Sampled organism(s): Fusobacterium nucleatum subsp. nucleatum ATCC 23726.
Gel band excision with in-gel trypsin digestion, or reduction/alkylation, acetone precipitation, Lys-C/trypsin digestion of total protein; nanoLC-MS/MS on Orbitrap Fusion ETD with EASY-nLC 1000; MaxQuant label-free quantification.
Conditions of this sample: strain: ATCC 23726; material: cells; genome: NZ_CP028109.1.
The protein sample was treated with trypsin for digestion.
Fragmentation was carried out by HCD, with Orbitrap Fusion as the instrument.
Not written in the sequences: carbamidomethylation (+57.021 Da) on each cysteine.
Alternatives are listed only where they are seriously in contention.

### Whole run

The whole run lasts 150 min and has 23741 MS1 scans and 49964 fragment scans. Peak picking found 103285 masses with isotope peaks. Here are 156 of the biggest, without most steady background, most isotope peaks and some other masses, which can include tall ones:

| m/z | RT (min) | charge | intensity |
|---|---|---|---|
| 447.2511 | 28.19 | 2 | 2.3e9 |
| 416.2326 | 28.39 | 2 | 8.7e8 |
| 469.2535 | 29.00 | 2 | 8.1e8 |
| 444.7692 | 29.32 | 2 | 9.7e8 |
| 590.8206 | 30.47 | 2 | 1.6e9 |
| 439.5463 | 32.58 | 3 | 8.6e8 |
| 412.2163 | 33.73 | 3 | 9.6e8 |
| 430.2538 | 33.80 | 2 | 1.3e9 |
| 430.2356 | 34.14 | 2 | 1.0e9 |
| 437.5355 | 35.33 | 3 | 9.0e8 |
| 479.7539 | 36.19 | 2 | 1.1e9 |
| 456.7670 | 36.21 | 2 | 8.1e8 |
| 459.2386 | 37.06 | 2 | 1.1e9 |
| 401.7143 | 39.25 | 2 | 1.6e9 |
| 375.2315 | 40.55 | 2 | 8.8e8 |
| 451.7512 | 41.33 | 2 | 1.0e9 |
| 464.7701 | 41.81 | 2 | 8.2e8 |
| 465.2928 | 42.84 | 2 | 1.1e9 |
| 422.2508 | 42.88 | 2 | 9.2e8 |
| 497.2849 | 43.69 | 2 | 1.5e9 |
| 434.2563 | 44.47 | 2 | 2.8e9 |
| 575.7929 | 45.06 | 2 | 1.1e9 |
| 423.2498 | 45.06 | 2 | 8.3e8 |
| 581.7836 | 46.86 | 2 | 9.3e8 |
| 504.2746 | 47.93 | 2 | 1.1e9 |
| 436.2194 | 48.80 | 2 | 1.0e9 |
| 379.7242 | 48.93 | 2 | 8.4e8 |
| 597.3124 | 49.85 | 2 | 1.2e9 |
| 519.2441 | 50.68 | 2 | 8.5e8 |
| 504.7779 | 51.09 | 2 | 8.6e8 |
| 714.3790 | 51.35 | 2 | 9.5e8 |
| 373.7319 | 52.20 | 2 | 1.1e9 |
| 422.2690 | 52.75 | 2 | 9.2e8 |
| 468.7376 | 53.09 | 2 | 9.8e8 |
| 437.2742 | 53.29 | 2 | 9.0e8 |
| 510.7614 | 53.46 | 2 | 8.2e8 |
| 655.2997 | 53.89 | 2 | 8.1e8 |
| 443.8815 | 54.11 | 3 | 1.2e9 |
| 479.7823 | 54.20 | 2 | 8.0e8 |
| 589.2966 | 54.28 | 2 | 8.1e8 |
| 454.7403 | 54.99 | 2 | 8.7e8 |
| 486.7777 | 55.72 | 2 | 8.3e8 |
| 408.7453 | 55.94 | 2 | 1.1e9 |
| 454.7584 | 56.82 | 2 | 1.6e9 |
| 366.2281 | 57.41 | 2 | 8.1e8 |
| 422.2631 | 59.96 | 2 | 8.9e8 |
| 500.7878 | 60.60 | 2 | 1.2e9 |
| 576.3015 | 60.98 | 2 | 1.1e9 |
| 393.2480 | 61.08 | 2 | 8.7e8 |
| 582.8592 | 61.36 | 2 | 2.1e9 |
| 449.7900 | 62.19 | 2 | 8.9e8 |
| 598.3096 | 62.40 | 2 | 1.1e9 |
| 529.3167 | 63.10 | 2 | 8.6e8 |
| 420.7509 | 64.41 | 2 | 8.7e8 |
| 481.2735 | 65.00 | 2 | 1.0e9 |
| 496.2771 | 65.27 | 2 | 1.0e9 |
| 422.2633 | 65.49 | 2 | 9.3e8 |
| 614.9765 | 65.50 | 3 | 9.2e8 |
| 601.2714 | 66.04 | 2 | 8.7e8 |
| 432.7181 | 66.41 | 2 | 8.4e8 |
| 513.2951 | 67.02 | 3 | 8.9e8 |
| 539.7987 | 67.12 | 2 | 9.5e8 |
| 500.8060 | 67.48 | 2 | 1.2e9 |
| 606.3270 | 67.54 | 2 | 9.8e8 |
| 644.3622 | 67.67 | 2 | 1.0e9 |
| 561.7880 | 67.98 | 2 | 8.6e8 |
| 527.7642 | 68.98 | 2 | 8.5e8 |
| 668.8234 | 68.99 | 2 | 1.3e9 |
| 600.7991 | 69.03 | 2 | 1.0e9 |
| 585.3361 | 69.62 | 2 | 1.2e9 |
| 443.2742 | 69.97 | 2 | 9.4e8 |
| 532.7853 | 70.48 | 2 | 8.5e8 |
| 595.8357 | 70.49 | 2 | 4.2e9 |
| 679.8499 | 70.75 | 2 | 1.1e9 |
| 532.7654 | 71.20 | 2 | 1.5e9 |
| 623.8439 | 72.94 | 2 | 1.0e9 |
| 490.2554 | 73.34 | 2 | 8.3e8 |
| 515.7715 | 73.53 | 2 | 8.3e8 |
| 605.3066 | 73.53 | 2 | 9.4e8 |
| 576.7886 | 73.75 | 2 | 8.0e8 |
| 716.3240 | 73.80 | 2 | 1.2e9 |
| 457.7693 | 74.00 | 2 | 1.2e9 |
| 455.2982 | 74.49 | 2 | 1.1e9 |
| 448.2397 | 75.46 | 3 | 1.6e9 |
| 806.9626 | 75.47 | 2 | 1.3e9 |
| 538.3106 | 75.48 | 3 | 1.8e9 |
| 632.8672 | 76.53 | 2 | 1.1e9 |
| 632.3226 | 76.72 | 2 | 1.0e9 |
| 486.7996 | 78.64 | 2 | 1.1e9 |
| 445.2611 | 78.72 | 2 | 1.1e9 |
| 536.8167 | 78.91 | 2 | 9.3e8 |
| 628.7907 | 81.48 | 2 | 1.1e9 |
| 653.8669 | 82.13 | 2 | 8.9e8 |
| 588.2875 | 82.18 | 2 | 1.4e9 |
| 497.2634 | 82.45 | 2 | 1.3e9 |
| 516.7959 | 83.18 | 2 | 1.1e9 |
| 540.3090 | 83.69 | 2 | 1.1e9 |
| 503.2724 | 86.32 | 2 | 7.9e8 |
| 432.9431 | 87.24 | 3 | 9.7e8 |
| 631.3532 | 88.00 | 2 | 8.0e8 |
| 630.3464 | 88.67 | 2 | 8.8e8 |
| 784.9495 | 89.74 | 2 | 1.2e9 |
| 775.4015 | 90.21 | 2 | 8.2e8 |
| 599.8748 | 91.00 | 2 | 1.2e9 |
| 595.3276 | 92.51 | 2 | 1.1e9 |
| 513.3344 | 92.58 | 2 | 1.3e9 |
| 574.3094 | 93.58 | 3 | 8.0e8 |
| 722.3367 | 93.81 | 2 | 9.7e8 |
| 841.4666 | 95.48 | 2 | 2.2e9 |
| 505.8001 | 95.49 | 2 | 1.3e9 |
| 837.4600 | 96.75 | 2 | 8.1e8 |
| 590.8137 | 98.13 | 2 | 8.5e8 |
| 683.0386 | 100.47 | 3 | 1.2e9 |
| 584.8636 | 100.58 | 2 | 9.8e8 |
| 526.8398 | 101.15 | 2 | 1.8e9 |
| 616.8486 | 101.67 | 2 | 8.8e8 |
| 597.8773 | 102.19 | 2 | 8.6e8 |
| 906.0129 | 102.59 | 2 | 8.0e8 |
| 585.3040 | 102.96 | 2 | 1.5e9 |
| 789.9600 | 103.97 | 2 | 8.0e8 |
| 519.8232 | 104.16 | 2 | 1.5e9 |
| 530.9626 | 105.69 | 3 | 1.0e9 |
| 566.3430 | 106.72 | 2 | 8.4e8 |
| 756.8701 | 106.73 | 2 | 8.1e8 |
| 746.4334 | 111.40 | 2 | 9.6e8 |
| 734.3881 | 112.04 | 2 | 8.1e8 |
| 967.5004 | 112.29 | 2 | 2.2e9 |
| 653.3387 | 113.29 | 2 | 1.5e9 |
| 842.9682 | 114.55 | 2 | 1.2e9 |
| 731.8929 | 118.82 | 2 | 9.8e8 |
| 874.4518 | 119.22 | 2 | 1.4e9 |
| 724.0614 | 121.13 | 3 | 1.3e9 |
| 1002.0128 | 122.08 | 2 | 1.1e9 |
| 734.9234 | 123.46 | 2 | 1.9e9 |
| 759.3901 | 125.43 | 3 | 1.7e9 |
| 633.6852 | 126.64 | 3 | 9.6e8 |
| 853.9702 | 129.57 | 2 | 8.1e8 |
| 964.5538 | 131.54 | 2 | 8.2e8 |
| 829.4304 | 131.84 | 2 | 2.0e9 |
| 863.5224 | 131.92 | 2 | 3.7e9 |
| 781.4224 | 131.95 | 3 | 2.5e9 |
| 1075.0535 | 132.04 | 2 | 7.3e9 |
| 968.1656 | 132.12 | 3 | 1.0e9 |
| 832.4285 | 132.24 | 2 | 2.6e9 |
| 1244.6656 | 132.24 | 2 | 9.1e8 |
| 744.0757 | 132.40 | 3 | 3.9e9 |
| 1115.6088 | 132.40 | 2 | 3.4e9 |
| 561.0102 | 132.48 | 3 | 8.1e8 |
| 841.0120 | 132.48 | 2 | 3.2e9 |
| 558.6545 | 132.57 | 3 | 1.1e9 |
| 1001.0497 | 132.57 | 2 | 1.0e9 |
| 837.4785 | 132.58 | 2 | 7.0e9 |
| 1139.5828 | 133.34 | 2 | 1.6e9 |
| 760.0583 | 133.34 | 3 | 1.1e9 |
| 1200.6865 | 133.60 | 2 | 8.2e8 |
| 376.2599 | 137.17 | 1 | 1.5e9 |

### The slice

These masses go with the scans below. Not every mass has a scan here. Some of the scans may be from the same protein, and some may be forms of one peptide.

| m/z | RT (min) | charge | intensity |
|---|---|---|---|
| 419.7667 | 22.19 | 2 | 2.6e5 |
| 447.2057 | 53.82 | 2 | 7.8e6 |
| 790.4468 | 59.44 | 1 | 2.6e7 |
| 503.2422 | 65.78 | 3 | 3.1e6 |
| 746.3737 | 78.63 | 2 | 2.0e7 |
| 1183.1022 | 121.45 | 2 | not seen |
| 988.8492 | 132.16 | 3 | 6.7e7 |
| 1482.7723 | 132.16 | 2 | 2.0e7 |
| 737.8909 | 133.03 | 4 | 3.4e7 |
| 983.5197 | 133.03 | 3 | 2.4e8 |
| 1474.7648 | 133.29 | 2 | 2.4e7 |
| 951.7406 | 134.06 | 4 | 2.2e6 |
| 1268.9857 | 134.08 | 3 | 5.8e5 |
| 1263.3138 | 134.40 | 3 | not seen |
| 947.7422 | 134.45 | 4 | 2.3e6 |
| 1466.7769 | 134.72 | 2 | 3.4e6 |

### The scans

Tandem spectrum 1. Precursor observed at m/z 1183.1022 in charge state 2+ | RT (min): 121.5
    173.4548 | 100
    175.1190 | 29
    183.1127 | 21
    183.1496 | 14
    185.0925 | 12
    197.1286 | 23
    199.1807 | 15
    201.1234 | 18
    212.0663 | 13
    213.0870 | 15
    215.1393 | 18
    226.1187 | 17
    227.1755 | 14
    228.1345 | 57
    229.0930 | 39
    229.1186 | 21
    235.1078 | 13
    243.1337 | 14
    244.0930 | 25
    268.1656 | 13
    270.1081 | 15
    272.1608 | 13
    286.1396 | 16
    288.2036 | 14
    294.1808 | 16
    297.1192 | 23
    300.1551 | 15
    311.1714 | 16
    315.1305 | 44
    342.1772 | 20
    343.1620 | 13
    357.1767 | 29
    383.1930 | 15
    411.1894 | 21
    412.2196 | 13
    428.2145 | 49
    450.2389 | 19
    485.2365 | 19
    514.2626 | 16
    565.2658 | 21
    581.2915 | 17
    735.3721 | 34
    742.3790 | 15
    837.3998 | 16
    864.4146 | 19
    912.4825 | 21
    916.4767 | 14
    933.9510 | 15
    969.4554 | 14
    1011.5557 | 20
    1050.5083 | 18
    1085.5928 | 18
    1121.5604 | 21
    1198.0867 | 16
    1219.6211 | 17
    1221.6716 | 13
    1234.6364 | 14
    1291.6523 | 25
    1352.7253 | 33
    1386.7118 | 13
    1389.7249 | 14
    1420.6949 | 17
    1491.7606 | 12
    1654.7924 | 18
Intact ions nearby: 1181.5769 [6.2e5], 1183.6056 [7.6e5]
Ion assignments: 228.1345 (b2); 428.2145 (b4); 315.1305 (int. NEA); 735.3721 (y7); 357.1767 (b3); 1291.6523 (y13); 297.1192 (int. NEA-H2O); 565.2658 (y5); 1121.5604 (y11); 411.1894 (b4-NH3); 864.4146 (y8); 450.2389 (y4); 1050.5083 (y10); 1654.7924 (y16); 1420.6949 (y14); 581.2915 (b6-NH3); 286.1396 (int. VEG); 300.1551 (int. EGI); 1234.6364 (y12); 272.1608 (int. IAS)
Putative peptide: INEAIGIYAEGIASVEGIDTAMK [99%]
From: 3-hydroxyacyl-CoA dehydrogenase, NAD binding domain protein (hbd, D5RAC0)

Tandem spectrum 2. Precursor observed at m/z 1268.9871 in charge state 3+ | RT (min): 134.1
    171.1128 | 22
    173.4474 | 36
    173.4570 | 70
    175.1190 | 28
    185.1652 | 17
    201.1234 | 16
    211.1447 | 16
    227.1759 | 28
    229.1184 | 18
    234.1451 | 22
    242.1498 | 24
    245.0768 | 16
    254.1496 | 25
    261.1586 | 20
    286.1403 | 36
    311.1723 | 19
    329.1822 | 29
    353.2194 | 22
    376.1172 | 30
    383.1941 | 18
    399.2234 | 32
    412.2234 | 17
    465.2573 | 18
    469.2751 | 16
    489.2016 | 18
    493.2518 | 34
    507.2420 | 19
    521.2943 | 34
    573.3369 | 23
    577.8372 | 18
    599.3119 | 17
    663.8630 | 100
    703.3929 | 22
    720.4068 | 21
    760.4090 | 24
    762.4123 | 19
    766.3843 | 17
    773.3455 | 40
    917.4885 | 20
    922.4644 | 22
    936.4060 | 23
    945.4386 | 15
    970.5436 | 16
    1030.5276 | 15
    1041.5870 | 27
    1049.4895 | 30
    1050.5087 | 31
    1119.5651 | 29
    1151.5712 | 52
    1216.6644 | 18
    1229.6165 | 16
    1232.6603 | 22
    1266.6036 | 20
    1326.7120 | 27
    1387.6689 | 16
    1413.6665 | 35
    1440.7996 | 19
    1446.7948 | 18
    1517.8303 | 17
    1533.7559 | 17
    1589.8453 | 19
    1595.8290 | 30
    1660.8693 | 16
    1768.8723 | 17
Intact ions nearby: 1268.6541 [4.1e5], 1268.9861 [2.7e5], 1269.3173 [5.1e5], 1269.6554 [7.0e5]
Ion assignments: 663.8630 (b14++); 773.3455 (y7); 286.1403 (int. LGD); 493.2518 (b5); 521.2943 (b11++); 399.2234 (int. LGDL); 1049.4895 (y9); 1041.5870 (b11); 1326.7120 (b14); 242.1498 (b3); 760.4090 (b8); 936.4060 (y8); 234.1451 (y2); 703.3929 (b7); 171.1128 (b2); 720.4068 (b15++); 507.2420 (y5); 577.8372 (b12++); 465.2573 (a5); 970.5436 (b10)
Putative peptide: LGANHPIGPLALGDLIGLDVCLAIM(+15.99)DVLYHETGDSK isolated at M+1 [90%]
From: 3-hydroxyacyl-CoA dehydrogenase, NAD binding domain protein (hbd, D5RAC0)

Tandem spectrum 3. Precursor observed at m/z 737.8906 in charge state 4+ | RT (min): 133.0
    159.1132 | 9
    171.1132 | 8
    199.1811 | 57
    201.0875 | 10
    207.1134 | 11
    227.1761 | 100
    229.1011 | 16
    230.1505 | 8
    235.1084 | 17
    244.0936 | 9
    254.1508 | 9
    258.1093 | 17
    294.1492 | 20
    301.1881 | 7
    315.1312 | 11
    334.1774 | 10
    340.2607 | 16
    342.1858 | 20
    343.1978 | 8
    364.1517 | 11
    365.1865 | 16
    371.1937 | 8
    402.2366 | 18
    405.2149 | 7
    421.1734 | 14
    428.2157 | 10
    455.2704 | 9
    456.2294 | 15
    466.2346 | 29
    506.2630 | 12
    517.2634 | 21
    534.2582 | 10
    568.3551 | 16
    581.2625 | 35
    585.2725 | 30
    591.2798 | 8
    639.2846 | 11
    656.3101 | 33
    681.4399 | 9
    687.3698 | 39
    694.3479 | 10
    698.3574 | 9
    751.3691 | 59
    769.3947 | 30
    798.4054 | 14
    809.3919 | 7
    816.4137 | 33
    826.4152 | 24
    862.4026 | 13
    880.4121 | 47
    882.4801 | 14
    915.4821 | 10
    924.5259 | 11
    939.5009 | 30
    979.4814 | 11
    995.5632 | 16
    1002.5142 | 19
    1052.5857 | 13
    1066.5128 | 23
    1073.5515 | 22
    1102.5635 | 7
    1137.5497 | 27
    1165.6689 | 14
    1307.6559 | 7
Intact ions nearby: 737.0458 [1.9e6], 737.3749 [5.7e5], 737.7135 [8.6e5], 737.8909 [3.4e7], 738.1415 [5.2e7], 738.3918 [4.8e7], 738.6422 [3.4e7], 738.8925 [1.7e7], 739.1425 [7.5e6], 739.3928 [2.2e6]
Ion assignments: 227.1761 (b2); 751.3691 (y7); 199.1811 (a2); 880.4121 (y8); 687.3698 (y7-CH4SO); 581.2625 (y5); 656.3101 (int. PMINEA); 816.4137 (y8-CH4SO); 585.2725 (int. PMINE); 466.2346 (y4); 1137.5497 (y11); 1066.5128 (y10); 1073.5515 (y11-CH4SO); 517.2634 (y5-CH4SO); 342.1858 (int. IPM); 294.1492 (y2); 1002.5142 (y10-CH4SO); 402.2366 (y4-CH4SO); 235.1084 (int. YA); 258.1093 (int. AEG); 568.3551 (b5); 995.5632 (b9); 229.1011 (int. PM); 340.2607 (b3); 365.1865 (y3); 456.2294 (int. PMIN); 421.1734 (int. YAEG); 1165.6689 (b11); 862.4026 (y8-H2O); 979.4814 (y9); 207.1134 (int. YA-CO); 364.1517 (int. YAE); 924.5259 (b8); 315.1312 (int. NEA); 334.1774 (int. GIY); 201.0875 (int. EA); 428.2157 (int. INEA); 694.3479 (y6); 915.4821 (y9-CH4SO); 244.0936 (int. NE); 455.2704 (int. LIPM); 681.4399 (b6); 171.1132 (int. IG); 230.1505 (y2-CH4SO); 371.1937 (int. EAIG); 1307.6559 (y13); 301.1881 (y3-CH4SO); 405.2149 (int. GIYA)
Putative peptide: ILIPMINEAIGIYAEGIASVEGIDTAM(+15.99)K [99%]
From: 3-hydroxyacyl-CoA dehydrogenase, NAD binding domain protein (hbd, D5RAC0)

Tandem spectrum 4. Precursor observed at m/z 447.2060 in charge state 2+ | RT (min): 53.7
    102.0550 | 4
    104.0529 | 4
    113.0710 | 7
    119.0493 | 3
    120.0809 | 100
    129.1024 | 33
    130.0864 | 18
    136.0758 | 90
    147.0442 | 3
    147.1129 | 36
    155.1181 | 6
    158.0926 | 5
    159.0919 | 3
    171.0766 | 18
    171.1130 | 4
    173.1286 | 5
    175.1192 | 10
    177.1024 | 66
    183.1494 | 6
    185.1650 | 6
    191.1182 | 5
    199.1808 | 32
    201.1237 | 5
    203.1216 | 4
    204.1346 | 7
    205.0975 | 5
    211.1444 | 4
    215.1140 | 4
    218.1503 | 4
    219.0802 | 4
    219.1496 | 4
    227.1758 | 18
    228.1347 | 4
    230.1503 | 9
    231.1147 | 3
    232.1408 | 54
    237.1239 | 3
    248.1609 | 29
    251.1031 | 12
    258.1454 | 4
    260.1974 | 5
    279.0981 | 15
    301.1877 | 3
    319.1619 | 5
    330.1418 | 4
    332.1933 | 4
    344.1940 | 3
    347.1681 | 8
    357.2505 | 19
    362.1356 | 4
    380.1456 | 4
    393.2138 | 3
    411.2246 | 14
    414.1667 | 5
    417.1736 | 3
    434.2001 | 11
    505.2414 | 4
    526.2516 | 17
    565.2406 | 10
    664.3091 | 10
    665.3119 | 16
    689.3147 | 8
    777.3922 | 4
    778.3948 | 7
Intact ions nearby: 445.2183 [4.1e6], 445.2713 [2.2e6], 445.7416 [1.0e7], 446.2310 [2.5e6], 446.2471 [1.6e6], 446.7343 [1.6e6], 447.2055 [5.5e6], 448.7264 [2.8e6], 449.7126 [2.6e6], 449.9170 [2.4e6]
Ion assignments: 120.0809 (imm(F)); 136.0758 (imm(Y)); 177.1024 (a2); 147.1129 (y1); 129.1024 (y1-H2O); 248.1609 (y2); 130.0864 (y1-NH3); 526.2516 (y4); 279.0981 (int. YD); 411.2246 (y3); 251.1031 (int. YD-CO); 230.1503 (y2-H2O); 689.3147 (y5); 205.0975 (b2); 362.1356 (int. DYT-H2O); 380.1456 (int. DYT); 393.2138 (y3-H2O)
Putative peptide: GFYDYTK [98%]
From: 3-hydroxyacyl-CoA dehydrogenase, NAD binding domain protein (hbd, D5RAC0)

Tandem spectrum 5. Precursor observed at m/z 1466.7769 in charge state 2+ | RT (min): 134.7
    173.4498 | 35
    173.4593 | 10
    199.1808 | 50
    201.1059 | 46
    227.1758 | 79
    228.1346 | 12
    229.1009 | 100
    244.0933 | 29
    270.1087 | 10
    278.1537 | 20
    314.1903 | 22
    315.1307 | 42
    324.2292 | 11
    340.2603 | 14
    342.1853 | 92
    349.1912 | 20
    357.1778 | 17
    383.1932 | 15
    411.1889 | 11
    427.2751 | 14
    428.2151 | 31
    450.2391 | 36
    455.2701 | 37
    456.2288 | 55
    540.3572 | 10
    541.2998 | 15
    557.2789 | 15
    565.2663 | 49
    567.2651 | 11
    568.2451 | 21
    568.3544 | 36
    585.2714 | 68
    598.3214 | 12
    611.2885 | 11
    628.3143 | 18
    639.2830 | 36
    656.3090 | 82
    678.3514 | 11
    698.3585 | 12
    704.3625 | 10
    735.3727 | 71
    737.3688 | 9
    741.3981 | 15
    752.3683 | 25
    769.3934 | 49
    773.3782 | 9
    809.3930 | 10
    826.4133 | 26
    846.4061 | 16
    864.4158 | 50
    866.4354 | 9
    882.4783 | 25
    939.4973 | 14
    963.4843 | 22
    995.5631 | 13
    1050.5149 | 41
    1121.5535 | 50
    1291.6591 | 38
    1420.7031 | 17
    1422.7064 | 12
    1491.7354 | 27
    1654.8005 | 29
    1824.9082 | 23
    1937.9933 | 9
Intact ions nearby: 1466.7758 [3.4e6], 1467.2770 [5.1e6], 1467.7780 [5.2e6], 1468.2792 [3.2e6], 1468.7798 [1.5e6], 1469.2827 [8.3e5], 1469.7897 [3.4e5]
Against scan 3, this peptide measures about 15.99 Da lighter. Recurring here: scan 3's b2, b3, b5 and b9. Shifted by that mass: scan 3's y2 to 278.1537, y3 to 349.1912, y4 to 450.2391, y5 to 565.2663, y6 to 678.3514.
Ion assignments: 342.1853 (int. IPM); 656.3090 (int. PMINEA); 227.1758 (b2); 735.3727 (y7); 585.2714 (int. PMINE); 456.2288 (int. PMIN); 864.4158 (y8); 1121.5535 (y11); 199.1808 (a2); 565.2663 (y5); 315.1307 (int. NEA); 1050.5149 (y10); 1291.6591 (y13); 455.2701 (int. LIPM); 450.2391 (y4); 568.3544 (b5); 428.2151 (int. INEA); 1654.8005 (y16); 1491.7354 (y15); 1824.9082 (y18); 963.4843 (y9); 349.1912 (y3); 278.1537 (y2); 357.1778 (int. INE); 1420.7031 (y14); 846.4061 (y8-H2O); 340.2603 (b3); 995.5631 (b9); 678.3514 (y6); 324.2292 (int. LIP); 540.3572 (a5); 1937.9933 (y19); 737.3688 (y15-H2O++)
Putative peptide: ILIPMINEAIGIYAEGIASVEGIDTAMK [99%]
From: 3-hydroxyacyl-CoA dehydrogenase, NAD binding domain protein (hbd, D5RAC0)

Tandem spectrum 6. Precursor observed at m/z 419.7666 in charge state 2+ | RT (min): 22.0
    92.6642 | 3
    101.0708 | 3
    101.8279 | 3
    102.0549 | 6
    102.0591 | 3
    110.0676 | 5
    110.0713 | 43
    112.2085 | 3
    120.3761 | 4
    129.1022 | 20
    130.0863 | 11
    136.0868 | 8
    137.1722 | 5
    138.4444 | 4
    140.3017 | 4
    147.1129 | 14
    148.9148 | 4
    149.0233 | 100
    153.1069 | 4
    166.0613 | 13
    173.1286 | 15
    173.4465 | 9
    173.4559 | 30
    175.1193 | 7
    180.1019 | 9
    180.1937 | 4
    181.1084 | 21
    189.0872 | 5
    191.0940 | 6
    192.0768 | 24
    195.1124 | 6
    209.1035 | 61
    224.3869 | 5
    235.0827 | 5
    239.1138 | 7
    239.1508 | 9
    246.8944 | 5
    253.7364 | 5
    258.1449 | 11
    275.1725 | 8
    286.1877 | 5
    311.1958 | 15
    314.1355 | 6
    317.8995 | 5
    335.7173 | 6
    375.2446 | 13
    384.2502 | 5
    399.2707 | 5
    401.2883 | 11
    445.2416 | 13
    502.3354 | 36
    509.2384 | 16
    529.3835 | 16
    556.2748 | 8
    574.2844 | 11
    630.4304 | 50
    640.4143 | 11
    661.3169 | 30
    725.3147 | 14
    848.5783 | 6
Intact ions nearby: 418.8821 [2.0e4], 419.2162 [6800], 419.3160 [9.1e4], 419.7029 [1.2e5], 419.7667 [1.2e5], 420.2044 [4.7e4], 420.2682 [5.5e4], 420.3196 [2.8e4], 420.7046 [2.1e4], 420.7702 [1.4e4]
Ion assignments: 209.1035 (b2); 630.4304 (y5); 110.0713 (imm(H)); 181.1084 (a2); 129.1022 (y1-H2O); 529.3835 (y4); 147.1129 (y1); 375.2446 (y6-H2O++); 130.0863 (y1-NH3); 191.0940 (b2-H2O); 384.2502 (y6++); 399.2707 (y3-NH3); 286.1877 (y2-NH3)
Putative peptide: AHTLLRK [80%]; else none of these [20%]
From: 3-hydroxyacyl-CoA dehydrogenase, NAD binding domain protein (hbd, D5RAC0), if the peptide is right

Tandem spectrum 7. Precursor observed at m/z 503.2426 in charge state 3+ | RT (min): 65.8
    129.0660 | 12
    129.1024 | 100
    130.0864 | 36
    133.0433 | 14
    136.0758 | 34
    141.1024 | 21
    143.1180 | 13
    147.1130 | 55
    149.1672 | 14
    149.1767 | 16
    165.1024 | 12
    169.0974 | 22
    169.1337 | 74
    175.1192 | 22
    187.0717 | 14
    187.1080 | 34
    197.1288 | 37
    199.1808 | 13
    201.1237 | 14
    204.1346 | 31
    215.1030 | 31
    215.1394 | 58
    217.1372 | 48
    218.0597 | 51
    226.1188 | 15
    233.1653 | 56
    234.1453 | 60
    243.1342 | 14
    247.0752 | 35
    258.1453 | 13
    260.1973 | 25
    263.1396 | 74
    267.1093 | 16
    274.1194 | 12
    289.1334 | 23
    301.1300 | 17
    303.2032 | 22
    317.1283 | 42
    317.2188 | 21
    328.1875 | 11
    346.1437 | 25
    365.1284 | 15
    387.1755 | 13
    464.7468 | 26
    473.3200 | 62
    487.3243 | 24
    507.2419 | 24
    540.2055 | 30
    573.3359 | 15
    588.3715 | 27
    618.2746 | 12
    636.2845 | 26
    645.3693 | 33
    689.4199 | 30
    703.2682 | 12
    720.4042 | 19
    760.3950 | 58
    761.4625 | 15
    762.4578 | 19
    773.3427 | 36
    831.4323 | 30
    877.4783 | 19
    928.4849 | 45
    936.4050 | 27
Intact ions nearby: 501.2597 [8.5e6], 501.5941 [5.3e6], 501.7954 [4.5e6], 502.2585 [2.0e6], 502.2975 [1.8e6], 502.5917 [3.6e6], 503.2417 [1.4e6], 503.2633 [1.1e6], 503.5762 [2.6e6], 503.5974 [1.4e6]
Ion assignments: 129.1024 (y1-H2O); 234.1453 (y2); 147.1130 (y1); 217.1372 (a2); 773.3427 (y7); 130.0864 (y1-NH3); 136.0758 (imm(Y)); 936.4050 (y8); 636.2845 (y6); 507.2419 (y5); 387.1755 (y7++); 618.2746 (y6-H2O)
Putative peptide: IMDVLYHETGDSK [99%]
From: 3-hydroxyacyl-CoA dehydrogenase, NAD binding domain protein (hbd, D5RAC0)

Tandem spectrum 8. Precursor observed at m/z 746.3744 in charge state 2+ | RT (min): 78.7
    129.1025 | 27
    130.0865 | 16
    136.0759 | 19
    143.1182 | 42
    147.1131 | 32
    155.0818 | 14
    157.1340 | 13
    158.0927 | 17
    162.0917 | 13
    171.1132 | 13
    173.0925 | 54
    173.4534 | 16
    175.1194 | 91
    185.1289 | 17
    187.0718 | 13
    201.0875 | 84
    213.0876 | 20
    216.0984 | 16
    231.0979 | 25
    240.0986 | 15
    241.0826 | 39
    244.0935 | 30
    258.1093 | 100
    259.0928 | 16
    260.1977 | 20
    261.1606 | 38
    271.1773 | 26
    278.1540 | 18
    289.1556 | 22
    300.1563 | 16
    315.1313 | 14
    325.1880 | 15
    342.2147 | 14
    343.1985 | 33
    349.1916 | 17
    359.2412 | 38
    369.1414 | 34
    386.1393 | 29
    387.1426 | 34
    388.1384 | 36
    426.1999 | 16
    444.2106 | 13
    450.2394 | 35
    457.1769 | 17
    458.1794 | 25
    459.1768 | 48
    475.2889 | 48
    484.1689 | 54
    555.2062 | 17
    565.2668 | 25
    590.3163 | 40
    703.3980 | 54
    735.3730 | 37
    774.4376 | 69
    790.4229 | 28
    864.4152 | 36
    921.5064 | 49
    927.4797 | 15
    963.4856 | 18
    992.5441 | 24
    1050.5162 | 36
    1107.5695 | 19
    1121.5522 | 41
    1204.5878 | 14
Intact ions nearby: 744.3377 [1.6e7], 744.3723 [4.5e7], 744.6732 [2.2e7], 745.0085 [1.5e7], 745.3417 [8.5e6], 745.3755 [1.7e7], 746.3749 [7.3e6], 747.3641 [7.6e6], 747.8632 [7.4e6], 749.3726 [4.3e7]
Against scan 1, the neutral mass is about 873.46 Da lighter. Shared peaks include that scan's y4, y5, y7, y8, y10 and y11.
Ion assignments: 258.1093 (b3); 201.0875 (b2); 173.0925 (a2); 1121.5522 (y11); 735.3730 (y7); 864.4152 (y8); 1050.5162 (y10); 450.2394 (y4); 147.1131 (y1); 129.1025 (y1-H2O); 565.2668 (y5); 278.1540 (y2); 963.4856 (y9); 349.1916 (y3); 300.1563 (int. EGI); 130.0865 (y1-NH3); 240.0986 (b3-H2O); 927.4797 (b10)
Putative peptide: AEGIASVEGIDTAMK [99%]
From: 3-hydroxyacyl-CoA dehydrogenase, NAD binding domain protein (hbd, D5RAC0)

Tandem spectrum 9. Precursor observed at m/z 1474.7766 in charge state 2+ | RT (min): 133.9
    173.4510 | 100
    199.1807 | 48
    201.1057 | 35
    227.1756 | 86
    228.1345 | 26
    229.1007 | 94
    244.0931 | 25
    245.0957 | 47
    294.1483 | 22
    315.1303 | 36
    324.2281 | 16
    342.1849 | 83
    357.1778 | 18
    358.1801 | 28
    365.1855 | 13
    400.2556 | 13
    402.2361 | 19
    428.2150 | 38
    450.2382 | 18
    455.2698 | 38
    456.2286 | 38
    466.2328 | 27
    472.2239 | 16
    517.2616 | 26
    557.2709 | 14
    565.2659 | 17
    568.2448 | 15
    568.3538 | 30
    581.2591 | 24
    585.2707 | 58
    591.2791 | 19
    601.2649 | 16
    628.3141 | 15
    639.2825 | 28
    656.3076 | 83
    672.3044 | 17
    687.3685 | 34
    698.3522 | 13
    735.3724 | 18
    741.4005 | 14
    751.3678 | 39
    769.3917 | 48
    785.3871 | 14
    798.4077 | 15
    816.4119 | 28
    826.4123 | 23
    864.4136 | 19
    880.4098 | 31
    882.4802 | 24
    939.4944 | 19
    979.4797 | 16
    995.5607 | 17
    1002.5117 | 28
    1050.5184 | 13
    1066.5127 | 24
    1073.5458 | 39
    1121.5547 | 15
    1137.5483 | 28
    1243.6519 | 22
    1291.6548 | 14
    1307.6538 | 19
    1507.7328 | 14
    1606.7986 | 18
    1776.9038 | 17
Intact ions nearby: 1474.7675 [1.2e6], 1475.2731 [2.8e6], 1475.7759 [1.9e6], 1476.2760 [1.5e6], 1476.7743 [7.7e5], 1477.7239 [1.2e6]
The same neutral mass as scan 3, in a different charge state. Recurring here: scan 3's y4, y5, y7, y8, y9, y10, y11 and y13.
Ion assignments: 227.1756 (b2); 656.3076 (int. PMINEA); 342.1849 (int. IPM); 585.2707 (int. PMINE); 199.1807 (a2); 751.3678 (y7); 1073.5458 (y11-CH4SO); 456.2286 (int. PMIN); 428.2150 (int. INEA); 455.2698 (int. LIPM); 315.1303 (int. NEA); 687.3685 (y7-CH4SO); 880.4098 (y8); 568.3538 (b5); 816.4119 (y8-CH4SO); 1137.5483 (y11); 1002.5117 (y10-CH4SO); 466.2328 (y4); 517.2616 (y5-CH4SO); 1066.5127 (y10); 581.2591 (y5); 294.1483 (y2); 1243.6519 (y13-CH4SO); 1307.6538 (y13); 402.2361 (y4-CH4SO); 357.1778 (int. INE); 1606.7986 (y16-CH4SO); 995.5607 (b9); 1776.9038 (y18-CH4SO); 324.2281 (int. LIP); 979.4797 (y9); 1507.7328 (y15); 365.1855 (y3)
Putative peptide: ILIPMINEAIGIYAEGIASVEGIDTAM(+15.99)K [99%]
From: 3-hydroxyacyl-CoA dehydrogenase, NAD binding domain protein (hbd, D5RAC0)

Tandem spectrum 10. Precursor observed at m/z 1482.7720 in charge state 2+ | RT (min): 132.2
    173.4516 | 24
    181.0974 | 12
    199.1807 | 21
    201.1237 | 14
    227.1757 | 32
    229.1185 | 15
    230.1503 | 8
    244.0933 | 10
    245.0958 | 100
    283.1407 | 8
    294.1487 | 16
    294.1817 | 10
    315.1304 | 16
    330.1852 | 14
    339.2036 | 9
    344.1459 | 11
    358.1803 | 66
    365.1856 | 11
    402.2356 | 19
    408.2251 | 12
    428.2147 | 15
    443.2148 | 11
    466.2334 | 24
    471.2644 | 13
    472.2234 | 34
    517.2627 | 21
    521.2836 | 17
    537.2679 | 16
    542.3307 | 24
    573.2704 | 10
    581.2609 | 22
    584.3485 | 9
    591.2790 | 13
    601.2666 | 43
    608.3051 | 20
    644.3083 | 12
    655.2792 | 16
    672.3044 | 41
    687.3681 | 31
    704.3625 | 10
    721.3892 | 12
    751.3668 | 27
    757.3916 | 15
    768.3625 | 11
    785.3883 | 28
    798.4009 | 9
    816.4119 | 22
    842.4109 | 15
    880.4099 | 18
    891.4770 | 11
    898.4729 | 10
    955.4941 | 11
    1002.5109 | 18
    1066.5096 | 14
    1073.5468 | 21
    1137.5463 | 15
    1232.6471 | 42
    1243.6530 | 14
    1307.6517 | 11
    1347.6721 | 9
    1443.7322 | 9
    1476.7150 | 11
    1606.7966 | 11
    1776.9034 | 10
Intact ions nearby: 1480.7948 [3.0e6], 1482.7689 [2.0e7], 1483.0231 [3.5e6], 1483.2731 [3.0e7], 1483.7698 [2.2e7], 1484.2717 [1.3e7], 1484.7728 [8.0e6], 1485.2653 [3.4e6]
Compared with scan 9, this peptide measures about 15.99 Da heavier. Shared peaks include scan 9's y3, y4, y5, y7, y8, y10, y11 and y13. Moved by the same mass: that scan's b5 to 584.3485.
Ion assignments: 227.1757 (b2); 687.3681 (y7-CH4SO); 751.3668 (y7); 466.2334 (y4); 581.2609 (y5); 816.4119 (y8-CH4SO); 199.1807 (a2); 1073.5468 (y11-CH4SO); 517.2627 (y5-CH4SO); 402.2356 (y4-CH4SO); 1002.5109 (y10-CH4SO); 880.4099 (y8); 294.1487 (y2); 1137.5463 (y11); 1066.5096 (y10); 1243.6530 (y13-CH4SO); 365.1856 (y3); 1606.7966 (y16-CH4SO); 1307.6517 (y13); 1776.9034 (y18-CH4SO); 584.3485 (b5); 1443.7322 (y15-CH4SO); 230.1503 (y2-CH4SO)
Putative peptide: ILIPM(+15.99)INEAIGIYAEGIASVEGIDTAM(+15.99)K [90%]
From: 3-hydroxyacyl-CoA dehydrogenase, NAD binding domain protein (hbd, D5RAC0)

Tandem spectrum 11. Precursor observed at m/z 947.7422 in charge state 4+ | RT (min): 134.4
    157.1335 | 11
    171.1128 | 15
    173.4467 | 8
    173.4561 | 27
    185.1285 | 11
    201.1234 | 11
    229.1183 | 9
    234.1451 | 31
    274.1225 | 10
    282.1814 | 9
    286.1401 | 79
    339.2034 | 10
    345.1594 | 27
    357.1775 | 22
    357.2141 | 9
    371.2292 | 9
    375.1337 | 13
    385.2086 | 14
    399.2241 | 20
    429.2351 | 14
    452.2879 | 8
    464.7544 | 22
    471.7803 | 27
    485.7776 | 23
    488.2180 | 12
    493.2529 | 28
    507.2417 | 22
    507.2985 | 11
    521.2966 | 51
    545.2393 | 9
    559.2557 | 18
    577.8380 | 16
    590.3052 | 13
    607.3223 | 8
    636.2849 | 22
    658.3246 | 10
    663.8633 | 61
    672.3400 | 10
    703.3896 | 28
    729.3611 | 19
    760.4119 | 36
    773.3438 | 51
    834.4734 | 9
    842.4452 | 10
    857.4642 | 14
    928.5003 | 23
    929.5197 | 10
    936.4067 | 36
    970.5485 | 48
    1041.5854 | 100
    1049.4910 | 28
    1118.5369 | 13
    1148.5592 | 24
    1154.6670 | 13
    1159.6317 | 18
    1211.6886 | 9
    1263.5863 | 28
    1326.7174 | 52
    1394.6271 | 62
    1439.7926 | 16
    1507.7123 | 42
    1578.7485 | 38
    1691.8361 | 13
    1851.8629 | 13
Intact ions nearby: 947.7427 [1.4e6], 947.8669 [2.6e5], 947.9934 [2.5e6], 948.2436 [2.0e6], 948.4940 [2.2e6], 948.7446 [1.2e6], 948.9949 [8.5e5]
Compared with scan 7, this peptide measures about 2280.23 Da heavier. Shared peaks include that scan's y2, y5, y6, y7 and y8.
Ion assignments: 1041.5854 (b11); 286.1401 (int. LGD); 1394.6271 (y12); 663.8633 (b14++); 1326.7174 (b14); 773.3438 (y7); 521.2966 (b11++); 970.5485 (b10); 1507.7123 (y13); 1578.7485 (y14); 760.4119 (b8); 936.4067 (y8); 234.1451 (y2); 1263.5863 (y11); 1049.4910 (y9); 703.3896 (b7); 493.2529 (b5); 345.1594 (int. CLA); 1148.5592 (y10); 485.7776 (b10++); 636.2849 (y6); 507.2417 (y5); 357.1775 (int. ALGD); 399.2241 (int. LGDL); 1439.7926 (b15); 577.8380 (b12++); 171.1128 (b2); 429.2351 (b9++); 385.2086 (int. GLDV); 857.4642 (b9); 1154.6670 (b12); 1691.8361 (y15); 590.3052 (b6); 1851.8629 (y16); 1118.5369 (y20++); 375.1337 (int. DVC); 488.2180 (int. LDVC); 185.1285 (int. LA); 157.1335 (int. LA-CO); 201.1234 (int. DL-CO); 274.1225 (int. CL); 339.2034 (int. GPLA); 1211.6886 (b13); 229.1183 (int. DL); 282.1814 (int. PLA); 452.2879 (int. PLALG)
Putative peptide: LGANHPIGPLALGDLIGLDVCLAIMDVLYHETGDSK [99%]
From: 3-hydroxyacyl-CoA dehydrogenase, NAD binding domain protein (hbd, D5RAC0)

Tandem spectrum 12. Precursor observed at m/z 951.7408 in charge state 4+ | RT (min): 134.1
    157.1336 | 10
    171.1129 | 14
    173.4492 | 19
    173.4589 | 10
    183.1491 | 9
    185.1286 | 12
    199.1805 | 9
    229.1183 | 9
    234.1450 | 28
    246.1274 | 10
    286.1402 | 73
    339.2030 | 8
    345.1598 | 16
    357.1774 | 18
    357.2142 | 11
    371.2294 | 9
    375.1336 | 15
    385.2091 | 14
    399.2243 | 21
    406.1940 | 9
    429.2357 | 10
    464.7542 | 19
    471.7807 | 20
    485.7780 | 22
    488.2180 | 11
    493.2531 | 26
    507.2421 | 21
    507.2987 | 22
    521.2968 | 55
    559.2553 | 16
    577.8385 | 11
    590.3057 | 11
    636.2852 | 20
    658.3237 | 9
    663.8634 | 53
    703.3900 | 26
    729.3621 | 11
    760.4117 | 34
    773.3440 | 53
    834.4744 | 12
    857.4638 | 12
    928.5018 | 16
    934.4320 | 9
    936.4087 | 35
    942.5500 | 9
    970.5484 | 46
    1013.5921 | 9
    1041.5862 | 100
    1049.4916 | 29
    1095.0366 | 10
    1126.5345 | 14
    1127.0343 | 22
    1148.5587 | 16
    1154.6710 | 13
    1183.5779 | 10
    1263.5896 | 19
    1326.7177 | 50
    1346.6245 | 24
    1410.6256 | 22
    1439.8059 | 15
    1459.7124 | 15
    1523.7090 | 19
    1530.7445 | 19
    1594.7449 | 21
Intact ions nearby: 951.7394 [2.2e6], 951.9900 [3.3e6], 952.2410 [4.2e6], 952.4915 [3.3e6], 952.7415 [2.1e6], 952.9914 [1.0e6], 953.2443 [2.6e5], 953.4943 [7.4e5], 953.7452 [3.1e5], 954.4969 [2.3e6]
Relative to scan 11, the neutral mass is about 15.99 Da heavier. Recurring here: that scan's y2, y5, y6, y7, y8, y9, y10 and y11. Moved by the same mass, divided by the ion's charge: scan 11's y12 to 1410.6256, y13 to 1523.7090, y14 to 1594.7449, y20++ to 1126.5345.
Ion assignments: 1041.5862 (b11); 286.1402 (int. LGD); 521.2968 (b11++); 773.3440 (y7); 663.8634 (b14++); 1326.7177 (b14); 970.5484 (b10); 936.4087 (y8); 760.4117 (b8); 1049.4916 (y9); 234.1450 (y2); 493.2531 (b5); 703.3900 (b7); 1346.6245 (y12-CH4SO); 1410.6256 (y12); 1127.0343 (y20++ isotope); 485.7780 (b10++); 399.2243 (int. LGDL); 507.2421 (y5); 1594.7449 (y14); 636.2852 (y6); 1263.5896 (y11); 1530.7445 (y14-CH4SO); 1523.7090 (y13); 357.1774 (int. ALGD); 345.1598 (int. CLA); 1148.5587 (y10); 1459.7124 (y13-CH4SO); 375.1336 (int. DVC); 1439.8059 (b15); 1126.5345 (y20++); 385.2091 (int. GLDV); 171.1129 (b2); 1154.6710 (b12); 185.1286 (int. LA); 857.4638 (b9); 488.2180 (int. LDVC); 577.8385 (b12++); 590.3057 (b6); 429.2357 (b9++); 157.1336 (int. LA-CO); 406.1940 (y4); 1013.5921 (a11); 934.4320 (y16++); 229.1183 (int. DL); 942.5500 (a10); 339.2030 (int. GPLA)
Putative peptide: LGANHPIGPLALGDLIGLDVCLAIM(+15.99)DVLYHETGDSK [99%]
From: 3-hydroxyacyl-CoA dehydrogenase, NAD binding domain protein (hbd, D5RAC0)

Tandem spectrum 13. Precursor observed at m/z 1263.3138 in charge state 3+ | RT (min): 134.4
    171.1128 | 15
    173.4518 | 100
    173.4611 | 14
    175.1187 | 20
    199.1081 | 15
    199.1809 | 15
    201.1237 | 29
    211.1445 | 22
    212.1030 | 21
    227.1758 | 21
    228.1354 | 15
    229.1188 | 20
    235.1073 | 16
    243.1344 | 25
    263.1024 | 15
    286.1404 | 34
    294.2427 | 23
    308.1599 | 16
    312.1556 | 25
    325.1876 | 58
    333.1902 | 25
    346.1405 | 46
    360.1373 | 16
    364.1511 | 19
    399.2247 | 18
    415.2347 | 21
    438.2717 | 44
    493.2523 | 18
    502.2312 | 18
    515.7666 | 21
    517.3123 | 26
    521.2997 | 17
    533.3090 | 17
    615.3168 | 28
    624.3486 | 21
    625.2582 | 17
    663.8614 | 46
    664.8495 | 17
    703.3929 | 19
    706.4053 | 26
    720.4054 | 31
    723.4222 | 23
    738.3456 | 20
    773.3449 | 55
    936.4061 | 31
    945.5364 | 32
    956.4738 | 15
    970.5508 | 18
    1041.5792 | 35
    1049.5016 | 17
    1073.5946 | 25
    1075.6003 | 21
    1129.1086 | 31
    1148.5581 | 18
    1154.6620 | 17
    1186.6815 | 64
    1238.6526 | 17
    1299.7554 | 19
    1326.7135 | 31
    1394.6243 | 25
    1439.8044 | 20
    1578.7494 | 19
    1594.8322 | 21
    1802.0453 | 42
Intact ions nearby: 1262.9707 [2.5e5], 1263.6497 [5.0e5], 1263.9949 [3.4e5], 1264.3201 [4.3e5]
The same neutral mass as scan 11, in a different charge state and at about the same time. Shared peaks include that scan's b14++, b15, y7, y8, y9, y10, y12 and y14.
Ion assignments: 773.3449 (y7); 663.8614 (b14++); 346.1405 (int. MDV); 1041.5792 (b11); 286.1404 (int. LGD); 720.4054 (b15++); 1326.7135 (b14); 936.4061 (y8); 1394.6243 (y12); 1439.8044 (b15); 1578.7494 (y14); 703.3929 (b7); 493.2523 (b5); 970.5508 (b10); 1148.5581 (y10); 399.2247 (int. LGDL); 1049.5016 (y9); 1154.6620 (b12); 521.2997 (b11++); 171.1128 (b2)
Putative peptide: LGANHPIGPLALGDLIGLDVCLAIMDVLYHETGDSK [90%]
From: 3-hydroxyacyl-CoA dehydrogenase, NAD binding domain protein (hbd, D5RAC0)

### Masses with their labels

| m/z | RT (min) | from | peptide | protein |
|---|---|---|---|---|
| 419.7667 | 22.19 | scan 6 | AHTLLRK (uncertain) | hbd, if the peptide is right |
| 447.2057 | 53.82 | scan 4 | GFYDYTK | hbd |
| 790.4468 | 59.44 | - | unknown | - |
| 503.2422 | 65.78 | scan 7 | IMDVLYHETGDSK | hbd |
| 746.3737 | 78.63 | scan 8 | AEGIASVEGIDTAMK | hbd |
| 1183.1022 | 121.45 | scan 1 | INEAIGIYAEGIASVEGIDTAMK | hbd |
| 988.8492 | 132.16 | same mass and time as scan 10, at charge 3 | ILIPM(+15.99)INEAIGIYAEGIASVEGIDTAM(+15.99)K | hbd |
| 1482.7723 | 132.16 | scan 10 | ILIPM(+15.99)INEAIGIYAEGIASVEGIDTAM(+15.99)K | hbd |
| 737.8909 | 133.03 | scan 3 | ILIPMINEAIGIYAEGIASVEGIDTAM(+15.99)K | hbd |
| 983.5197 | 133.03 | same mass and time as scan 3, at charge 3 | ILIPMINEAIGIYAEGIASVEGIDTAM(+15.99)K | hbd |
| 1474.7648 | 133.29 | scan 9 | ILIPMINEAIGIYAEGIASVEGIDTAM(+15.99)K | hbd |
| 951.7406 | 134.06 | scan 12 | LGANHPIGPLALGDLIGLDVCLAIM(+15.99)DVLYHETGDSK | hbd |
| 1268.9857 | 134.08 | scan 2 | LGANHPIGPLALGDLIGLDVCLAIM(+15.99)DVLYHETGDSK isolated at M+1 | hbd |
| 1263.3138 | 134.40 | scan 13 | LGANHPIGPLALGDLIGLDVCLAIMDVLYHETGDSK | hbd |
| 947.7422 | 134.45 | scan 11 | LGANHPIGPLALGDLIGLDVCLAIMDVLYHETGDSK | hbd |
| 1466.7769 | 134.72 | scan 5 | ILIPMINEAIGIYAEGIASVEGIDTAMK | hbd |

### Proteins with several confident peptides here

- Scans 1, 2, 3, 4, 5, 7, 8, 9, 10, 11, 12 and 13: 6 peptides of 3-hydroxyacyl-CoA dehydrogenase, NAD binding domain protein (hbd, D5RAC0). These scans cover residues 187-250 and 273-279 of its 279 residues. Scan 6 may belong here too.